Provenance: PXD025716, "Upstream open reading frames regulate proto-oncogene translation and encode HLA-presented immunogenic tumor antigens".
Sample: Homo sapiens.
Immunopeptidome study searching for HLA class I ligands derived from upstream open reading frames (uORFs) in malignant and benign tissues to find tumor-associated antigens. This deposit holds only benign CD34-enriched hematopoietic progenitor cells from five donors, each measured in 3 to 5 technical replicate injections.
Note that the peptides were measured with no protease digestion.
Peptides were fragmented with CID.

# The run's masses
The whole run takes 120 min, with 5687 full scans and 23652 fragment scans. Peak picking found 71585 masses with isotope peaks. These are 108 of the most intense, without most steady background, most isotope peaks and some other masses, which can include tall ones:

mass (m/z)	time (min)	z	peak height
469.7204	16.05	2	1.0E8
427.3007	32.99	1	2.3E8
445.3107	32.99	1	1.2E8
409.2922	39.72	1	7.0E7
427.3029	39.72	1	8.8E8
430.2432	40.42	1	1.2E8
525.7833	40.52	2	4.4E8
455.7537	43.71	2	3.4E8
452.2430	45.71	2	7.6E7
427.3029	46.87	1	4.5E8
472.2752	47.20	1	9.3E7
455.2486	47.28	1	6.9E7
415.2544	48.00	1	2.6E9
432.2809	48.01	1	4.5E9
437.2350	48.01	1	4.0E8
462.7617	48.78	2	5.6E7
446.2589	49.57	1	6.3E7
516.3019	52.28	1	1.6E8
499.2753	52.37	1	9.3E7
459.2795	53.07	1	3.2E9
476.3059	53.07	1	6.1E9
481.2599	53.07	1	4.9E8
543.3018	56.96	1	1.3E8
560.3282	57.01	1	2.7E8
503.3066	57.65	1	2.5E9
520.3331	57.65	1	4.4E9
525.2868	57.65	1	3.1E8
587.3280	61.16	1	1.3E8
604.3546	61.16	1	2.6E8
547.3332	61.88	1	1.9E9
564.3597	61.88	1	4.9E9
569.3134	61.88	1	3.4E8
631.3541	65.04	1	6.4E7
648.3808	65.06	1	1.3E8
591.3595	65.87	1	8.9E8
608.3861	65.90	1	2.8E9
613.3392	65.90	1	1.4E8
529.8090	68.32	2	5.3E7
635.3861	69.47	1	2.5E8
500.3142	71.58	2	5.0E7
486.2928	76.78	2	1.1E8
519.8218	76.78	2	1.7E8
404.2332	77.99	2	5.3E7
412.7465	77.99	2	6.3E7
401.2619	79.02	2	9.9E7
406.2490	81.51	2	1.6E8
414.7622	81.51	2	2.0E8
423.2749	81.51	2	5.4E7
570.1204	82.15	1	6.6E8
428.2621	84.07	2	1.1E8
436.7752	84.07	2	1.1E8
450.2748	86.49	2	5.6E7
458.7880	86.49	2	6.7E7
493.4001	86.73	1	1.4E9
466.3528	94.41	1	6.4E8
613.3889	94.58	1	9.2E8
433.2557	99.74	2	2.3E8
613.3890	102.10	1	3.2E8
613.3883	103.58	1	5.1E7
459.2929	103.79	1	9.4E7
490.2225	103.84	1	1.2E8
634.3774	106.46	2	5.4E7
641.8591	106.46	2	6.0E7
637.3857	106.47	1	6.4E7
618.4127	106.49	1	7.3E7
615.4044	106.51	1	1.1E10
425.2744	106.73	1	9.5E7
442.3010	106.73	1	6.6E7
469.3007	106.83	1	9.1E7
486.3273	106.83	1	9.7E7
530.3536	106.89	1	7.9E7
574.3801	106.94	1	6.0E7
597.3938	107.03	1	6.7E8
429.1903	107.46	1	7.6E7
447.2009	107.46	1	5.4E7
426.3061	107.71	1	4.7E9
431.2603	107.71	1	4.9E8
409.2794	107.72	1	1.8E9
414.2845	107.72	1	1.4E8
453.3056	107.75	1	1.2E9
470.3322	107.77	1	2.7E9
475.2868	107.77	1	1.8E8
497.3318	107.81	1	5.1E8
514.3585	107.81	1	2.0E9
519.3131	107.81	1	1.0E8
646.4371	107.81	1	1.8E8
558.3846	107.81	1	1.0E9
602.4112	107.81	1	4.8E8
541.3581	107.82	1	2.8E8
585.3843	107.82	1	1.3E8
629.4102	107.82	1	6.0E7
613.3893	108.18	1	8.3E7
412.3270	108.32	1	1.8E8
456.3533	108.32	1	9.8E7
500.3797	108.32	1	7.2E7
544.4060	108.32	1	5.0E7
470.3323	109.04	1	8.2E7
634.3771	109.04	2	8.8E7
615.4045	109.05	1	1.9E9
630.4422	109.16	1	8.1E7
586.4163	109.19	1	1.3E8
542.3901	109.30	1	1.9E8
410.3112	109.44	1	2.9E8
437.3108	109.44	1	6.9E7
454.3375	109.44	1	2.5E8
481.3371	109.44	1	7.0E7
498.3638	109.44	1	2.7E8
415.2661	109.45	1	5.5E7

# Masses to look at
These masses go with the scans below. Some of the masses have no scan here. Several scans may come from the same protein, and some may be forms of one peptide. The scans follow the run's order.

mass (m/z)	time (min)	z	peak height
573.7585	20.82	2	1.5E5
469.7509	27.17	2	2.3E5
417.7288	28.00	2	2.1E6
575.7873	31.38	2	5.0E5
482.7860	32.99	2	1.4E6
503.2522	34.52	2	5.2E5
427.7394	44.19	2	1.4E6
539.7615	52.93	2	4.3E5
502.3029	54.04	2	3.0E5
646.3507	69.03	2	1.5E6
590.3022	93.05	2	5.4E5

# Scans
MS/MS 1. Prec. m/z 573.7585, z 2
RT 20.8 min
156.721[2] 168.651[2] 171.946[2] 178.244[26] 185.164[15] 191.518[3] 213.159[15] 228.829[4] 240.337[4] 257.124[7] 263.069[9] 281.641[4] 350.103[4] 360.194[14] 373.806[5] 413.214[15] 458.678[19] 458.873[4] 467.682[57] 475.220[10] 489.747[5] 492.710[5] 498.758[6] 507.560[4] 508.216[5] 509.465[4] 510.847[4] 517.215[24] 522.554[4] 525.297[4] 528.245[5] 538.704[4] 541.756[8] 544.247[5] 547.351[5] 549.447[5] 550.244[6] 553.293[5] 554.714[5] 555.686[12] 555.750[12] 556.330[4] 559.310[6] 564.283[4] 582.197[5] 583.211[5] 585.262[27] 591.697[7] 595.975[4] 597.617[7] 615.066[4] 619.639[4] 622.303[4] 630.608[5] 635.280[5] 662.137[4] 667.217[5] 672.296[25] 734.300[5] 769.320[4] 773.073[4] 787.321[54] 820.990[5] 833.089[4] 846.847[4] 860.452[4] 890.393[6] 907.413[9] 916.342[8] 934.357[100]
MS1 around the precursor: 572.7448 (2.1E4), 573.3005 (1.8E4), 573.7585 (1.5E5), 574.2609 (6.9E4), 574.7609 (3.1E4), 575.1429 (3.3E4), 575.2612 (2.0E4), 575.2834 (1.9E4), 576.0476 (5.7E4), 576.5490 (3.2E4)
Peak identities:
  257.124 y2
  413.214 y4
  528.245 y5
  585.262 y6
  672.296 y7
  787.321 y8
  934.357 y9
  467.682 y9++
  517.215 y10++
  213.159 b2
  360.194 b3
  475.220 b4
  734.300 b7
  890.393 b9
  916.342 y9-H2O
  458.678 y9-H2O++
  508.216 y10-H2O++
  544.247 b5-H2O
  185.164 a2
  541.756 prec-CH4SO++
  263.069 internal-M[Oxidation]D
  350.103 internal-M[Oxidation]DS
Possible identities:
#1 IVM[Oxidation]DSGDGVTH | firm
Protein: Actin, cytoplasmic 2 (ACTG1, P63261) (or a close relative)

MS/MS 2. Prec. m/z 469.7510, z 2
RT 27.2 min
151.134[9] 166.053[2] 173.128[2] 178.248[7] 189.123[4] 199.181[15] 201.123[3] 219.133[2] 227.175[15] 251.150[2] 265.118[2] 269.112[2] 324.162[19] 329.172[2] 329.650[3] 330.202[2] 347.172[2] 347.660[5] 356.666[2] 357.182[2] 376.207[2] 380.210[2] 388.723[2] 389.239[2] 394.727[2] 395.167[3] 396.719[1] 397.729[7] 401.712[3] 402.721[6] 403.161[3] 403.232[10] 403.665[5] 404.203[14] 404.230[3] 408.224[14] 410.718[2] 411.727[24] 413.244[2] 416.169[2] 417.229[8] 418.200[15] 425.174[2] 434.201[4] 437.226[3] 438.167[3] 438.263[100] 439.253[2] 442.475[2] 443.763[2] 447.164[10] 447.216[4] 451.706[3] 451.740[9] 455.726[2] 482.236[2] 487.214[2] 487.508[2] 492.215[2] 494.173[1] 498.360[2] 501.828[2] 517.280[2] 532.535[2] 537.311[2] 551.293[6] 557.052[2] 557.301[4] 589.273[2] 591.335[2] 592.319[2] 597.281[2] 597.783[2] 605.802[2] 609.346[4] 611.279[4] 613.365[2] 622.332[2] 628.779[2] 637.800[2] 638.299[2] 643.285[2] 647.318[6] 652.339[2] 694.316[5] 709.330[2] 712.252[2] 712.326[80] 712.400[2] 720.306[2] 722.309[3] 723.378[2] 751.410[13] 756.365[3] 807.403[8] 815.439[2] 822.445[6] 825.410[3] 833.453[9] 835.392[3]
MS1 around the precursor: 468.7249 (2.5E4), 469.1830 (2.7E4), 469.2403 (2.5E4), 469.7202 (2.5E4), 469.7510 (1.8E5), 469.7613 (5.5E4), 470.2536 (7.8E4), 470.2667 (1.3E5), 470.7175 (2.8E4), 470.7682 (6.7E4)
Peak identities:
  269.112 y2
  482.236 y4
  611.279 y5
  712.326 y6
  356.666 y6++
  825.410 y7
  227.175 b2
  613.365 b5
  833.453 b7
  417.229 b7++
  694.316 y6-H2O
  347.660 y6-H2O++
  807.403 y7-H2O
  404.203 y7-H2O++
  439.253 b4-H2O
  815.439 b7-H2O
  408.224 b7-H2O++
  199.181 a2
Possible identities:
#1 ILTERGYS | firm
Protein: Actin, cytoplasmic 2 (ACTG1, P63261) (or a close relative)
Likely co-fragmented peptide: KHDGITVAV (2+, m/z 470.27): y2 189.123, y4 389.239, b5 551.293, b6 652.339, b7 751.410, b8 822.445

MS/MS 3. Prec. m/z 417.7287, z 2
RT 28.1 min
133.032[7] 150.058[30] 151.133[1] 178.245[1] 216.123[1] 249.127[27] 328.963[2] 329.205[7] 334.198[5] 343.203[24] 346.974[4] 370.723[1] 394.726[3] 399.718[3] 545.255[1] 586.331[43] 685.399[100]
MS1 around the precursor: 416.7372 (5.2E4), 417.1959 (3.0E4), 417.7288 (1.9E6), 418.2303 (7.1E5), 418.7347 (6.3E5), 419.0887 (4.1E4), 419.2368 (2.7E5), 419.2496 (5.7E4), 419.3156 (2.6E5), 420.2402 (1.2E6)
Peak identities:
  150.058 y1
  249.127 y2
  586.331 b6
  685.399 b7
  343.203 b7++
  334.198 b7-H2O++
Possible identities:
#1 GRTTGIVM | good
Protein: Actin, cytoplasmic 2 (ACTG1, P63261) (or a close relative)

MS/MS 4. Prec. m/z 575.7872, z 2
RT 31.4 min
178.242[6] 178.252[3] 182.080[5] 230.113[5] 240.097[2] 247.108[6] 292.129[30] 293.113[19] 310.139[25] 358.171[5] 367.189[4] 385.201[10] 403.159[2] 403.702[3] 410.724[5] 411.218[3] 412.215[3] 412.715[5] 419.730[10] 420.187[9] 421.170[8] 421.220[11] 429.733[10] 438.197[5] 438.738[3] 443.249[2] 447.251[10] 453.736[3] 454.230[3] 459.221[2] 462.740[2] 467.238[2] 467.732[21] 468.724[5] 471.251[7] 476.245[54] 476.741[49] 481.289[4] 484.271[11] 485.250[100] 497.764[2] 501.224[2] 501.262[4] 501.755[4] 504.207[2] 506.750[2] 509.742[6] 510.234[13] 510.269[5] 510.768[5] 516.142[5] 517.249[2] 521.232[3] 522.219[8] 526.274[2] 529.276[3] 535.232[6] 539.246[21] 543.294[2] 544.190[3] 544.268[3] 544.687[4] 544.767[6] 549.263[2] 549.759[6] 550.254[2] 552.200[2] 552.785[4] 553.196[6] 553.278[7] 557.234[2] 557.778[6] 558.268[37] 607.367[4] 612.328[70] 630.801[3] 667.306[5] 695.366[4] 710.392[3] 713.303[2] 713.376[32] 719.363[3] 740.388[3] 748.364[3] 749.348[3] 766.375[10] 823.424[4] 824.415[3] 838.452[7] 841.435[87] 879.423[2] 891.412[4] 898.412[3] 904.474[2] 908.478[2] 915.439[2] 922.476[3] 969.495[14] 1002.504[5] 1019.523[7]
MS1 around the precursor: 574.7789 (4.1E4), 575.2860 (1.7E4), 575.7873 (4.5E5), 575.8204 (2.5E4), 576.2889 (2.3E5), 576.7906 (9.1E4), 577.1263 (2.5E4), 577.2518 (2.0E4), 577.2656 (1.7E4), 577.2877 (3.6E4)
Peak identities:
  182.080 y1
  310.139 y2
  438.197 y3
  539.246 y4
  667.306 y5
  766.375 y6
  922.476 y7
  1019.523 y8
  510.269 y8++
  385.201 b3
  484.271 b4
  612.328 b5
  713.376 b6
  841.435 b7
  421.220 b7++
  969.495 b8
  485.250 b8++
  292.129 y2-H2O
  293.113 y2-NH3
  420.187 y3-H2O
  421.170 y3-NH3
  521.232 y4-H2O
  522.219 y4-NH3
  748.364 y6-H2O
  749.348 y6-NH3
  1002.504 y8-NH3
  501.262 y8-H2O++
  501.755 y8-NH3++
  367.189 b3-H2O
  467.238 b4-NH3
  695.366 b6-H2O
  823.424 b7-H2O
  824.415 b7-NH3
  412.215 b7-H2O++
  476.245 b8-H2O++
  476.741 b8-NH3++
  230.113 internal-QT
  358.171 internal-QTQ
  481.289 internal-PRVQ
  710.392 internal-PRVQTQ
  510.768 y8++ M+1
Possible identities:
#1 MPRVQTQQY | firm
Protein: Protein transport protein Sec31A (SEC31A, O94979)

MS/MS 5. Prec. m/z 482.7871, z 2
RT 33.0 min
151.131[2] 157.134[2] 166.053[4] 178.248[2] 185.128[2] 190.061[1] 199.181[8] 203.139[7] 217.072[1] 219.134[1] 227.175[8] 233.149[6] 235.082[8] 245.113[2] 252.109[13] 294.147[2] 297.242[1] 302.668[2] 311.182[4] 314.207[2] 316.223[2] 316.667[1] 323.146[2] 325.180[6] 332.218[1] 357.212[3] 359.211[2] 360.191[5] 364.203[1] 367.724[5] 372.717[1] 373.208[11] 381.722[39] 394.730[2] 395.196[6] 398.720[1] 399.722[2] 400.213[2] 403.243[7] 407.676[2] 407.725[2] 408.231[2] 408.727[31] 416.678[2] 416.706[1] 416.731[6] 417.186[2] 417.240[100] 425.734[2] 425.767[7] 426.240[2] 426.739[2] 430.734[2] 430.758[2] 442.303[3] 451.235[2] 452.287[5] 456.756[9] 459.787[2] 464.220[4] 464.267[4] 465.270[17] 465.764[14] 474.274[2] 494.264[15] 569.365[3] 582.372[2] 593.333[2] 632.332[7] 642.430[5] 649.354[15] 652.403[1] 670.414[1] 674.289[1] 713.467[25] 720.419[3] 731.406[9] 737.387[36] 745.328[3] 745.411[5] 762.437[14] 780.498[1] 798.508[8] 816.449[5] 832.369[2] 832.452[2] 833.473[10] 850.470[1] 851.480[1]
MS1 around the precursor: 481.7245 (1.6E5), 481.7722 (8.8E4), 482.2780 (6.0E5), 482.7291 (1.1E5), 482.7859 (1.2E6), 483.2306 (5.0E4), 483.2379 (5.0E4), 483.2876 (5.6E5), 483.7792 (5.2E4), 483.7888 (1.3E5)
Peak identities:
  203.139 y2
  316.223 y3
  642.430 y6
  713.467 y7
  425.767 y8++
  252.109 b2
  323.146 b3
  649.354 b6
  325.180 b6++
  762.437 b7
  381.722 b7++
  833.473 b8
  417.240 b8++
  185.128 y2-H2O
  235.082 b2-NH3
  632.332 b6-NH3
  316.667 b6-NH3++
  745.411 b7-NH3
  372.717 b7-H2O++
  373.208 b7-NH3++
  816.449 b8-NH3
  408.231 b8-H2O++
  408.727 b8-NH3++
  474.274 prec-NH3++
  199.181 internal-IL-CO
  227.175 internal-IL
Possible identities:
#1 NHARGILAI | firm
Protein: Protein transport protein Sec31A (SEC31A, O94979)

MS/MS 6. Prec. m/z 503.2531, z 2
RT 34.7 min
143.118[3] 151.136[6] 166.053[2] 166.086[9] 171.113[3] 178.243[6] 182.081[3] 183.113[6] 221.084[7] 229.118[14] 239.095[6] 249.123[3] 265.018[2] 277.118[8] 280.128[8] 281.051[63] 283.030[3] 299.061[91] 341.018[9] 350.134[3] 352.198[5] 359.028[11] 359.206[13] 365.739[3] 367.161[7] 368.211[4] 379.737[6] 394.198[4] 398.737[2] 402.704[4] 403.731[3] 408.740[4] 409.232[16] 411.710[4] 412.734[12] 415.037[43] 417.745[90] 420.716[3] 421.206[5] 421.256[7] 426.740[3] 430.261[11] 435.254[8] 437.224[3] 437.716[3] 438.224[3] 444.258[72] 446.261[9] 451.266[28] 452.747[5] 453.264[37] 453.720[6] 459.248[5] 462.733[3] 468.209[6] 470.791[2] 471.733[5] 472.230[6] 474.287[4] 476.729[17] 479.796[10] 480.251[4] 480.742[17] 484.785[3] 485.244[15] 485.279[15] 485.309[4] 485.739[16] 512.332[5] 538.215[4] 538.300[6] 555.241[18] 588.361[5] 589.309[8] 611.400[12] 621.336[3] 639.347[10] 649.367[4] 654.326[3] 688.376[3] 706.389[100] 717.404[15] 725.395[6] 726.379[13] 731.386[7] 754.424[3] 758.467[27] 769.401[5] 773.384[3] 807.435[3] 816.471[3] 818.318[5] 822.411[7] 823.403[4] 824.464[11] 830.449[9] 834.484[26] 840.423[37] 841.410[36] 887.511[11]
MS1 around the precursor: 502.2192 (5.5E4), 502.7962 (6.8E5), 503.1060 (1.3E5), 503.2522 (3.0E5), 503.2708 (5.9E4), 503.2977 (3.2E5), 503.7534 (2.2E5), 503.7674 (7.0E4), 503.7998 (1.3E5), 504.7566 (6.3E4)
Peak identities:
  166.086 y1
  280.128 y2
  367.161 y3
  468.209 y4
  555.241 y5
  352.198 b3
  451.266 b4
  538.300 b5
  639.347 b6
  726.379 b7
  840.423 b8
  420.716 b8++
  350.134 y3-NH3
  538.215 y5-NH3
  621.336 b6-H2O
  822.411 b8-H2O
  411.710 b8-H2O++
Possible identities:
#1 THIVSTSNF | good
Protein: Protein transport protein Sec31A (SEC31A, O94979)
Likely co-fragmented peptide: GLKGRVFEV (2+, m/z 502.80): b2 171.113, y3 394.198, b5 512.332, b6 611.400, y5 649.367, y6 706.389, b7 758.467, y7 834.484, b8 887.511

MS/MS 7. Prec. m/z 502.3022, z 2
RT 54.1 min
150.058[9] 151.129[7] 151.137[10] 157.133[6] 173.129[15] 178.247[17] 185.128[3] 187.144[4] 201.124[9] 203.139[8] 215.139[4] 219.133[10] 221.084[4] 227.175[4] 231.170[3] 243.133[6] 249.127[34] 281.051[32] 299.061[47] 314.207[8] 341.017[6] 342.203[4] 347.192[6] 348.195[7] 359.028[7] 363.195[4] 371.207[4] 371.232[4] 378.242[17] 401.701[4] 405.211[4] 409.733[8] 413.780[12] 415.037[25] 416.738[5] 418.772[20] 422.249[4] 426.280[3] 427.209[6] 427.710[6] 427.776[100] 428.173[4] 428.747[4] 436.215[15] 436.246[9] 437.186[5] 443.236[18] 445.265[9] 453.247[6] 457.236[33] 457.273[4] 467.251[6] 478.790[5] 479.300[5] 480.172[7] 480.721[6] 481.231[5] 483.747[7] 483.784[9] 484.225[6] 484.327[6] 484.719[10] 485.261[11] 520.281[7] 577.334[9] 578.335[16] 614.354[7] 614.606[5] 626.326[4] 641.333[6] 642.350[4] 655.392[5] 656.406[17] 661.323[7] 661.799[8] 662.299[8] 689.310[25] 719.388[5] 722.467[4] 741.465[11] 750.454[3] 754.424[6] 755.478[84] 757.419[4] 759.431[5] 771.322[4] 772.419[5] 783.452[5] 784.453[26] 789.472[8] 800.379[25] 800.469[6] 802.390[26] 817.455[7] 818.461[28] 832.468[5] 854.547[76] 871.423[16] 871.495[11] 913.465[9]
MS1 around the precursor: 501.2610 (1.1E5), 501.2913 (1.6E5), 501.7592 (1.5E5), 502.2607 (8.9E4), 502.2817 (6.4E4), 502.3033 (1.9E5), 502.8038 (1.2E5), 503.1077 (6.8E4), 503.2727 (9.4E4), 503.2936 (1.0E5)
Peak identities:
  150.058 y1
  249.127 y2
  348.195 y3
  520.281 y5
  484.327 b4
  656.406 b6
  755.478 b7
  378.242 b7++
  854.547 b8
  427.776 b8++
  418.772 b8-H2O++
  371.232 internal-TAVV
Possible identities:
#1 TRLITAVVM | firm
Protein: Protein transport protein Sec31A (SEC31A, O94979)

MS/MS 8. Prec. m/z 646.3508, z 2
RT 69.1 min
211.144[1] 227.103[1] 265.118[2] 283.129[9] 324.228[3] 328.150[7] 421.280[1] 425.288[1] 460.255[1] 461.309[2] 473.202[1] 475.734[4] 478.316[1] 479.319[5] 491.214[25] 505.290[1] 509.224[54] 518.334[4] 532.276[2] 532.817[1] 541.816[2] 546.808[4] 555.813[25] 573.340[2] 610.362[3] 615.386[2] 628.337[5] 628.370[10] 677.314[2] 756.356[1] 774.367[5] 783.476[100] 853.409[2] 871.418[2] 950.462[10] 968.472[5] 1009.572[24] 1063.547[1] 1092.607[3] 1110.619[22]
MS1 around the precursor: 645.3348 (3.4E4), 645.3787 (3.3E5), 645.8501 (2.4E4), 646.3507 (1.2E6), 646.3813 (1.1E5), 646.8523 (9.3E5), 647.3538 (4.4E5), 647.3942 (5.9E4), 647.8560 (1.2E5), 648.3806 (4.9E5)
Peak identities:
  283.129 y2
  509.224 y4
  677.314 y6
  774.367 y7
  871.418 y8
  968.472 y9
  211.144 b2
  324.228 b3
  421.280 b4
  518.334 b5
  615.386 b6
  783.476 b8
  1009.572 b10
  1110.619 b11
  265.118 y2-H2O
  491.214 y4-H2O
  756.356 y7-H2O
  853.409 y8-H2O
  950.462 y9-H2O
  1063.547 y10-H2O
  1092.607 b11-H2O
  227.103 internal-PE
  328.150 internal-PET
  460.255 internal-PPPPA
Possible identities:
#1 IPLPPPPAPETY | firm
Protein: KH domain-containing, RNA-binding, signal transduction-associated protein 1 (KHDRBS1, Q07666)

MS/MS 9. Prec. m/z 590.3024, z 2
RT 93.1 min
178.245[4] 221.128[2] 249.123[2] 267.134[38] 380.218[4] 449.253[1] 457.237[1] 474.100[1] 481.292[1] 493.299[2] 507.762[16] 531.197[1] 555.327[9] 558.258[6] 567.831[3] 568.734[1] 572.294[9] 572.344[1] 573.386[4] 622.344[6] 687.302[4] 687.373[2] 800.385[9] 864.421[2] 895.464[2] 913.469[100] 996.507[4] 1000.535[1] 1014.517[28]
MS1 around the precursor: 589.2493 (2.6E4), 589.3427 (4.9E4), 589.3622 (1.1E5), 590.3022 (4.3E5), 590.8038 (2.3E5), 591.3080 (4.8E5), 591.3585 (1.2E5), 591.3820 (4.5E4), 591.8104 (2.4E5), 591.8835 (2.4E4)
Peak identities:
  267.134 y2
  380.218 y3
  493.299 y4
  622.344 y5
  558.258 b5
  687.302 b6
  800.385 b7
  913.469 b8
  1014.517 b9
  249.123 y2-H2O
  864.421 y7-H2O
  895.464 b8-H2O
  996.507 b9-H2O
Possible identities:
#1 SPIMEELITF | firm
Protein: Cytochrome c oxidase subunit 2 (MT-CO2, P00403)

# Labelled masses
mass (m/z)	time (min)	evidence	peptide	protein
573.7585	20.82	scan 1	IVM[Oxidation]DSGDGVTH	ACTG1 (or a close relative)
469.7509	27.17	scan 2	ILTERGYS	ACTG1 (or a close relative)
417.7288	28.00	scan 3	GRTTGIVM	ACTG1 (or a close relative)
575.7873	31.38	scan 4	MPRVQTQQY	SEC31A
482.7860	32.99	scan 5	NHARGILAI	SEC31A
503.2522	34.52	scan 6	THIVSTSNF	SEC31A
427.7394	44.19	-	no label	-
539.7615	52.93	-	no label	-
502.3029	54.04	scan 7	TRLITAVVM	SEC31A
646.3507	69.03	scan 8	IPLPPPPAPETY	KHDRBS1
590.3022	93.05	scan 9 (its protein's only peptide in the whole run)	SPIMEELITF	MT-CO2 (rests on one peptide)

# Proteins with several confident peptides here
- Scans 1, 2 and 3: 3 peptides of Actin, cytoplasmic 2 (ACTG1, P63261). These scans cover residues 146-161 and 192-199 of its 375 residues. Each could also come from a close relative.
- Scans 4, 5, 6 and 7: 4 peptides of Protein transport protein Sec31A (SEC31A, O94979). These scans cover residues 258-266, 626-634, 823-831 and 1190-1198 of its 1220 residues.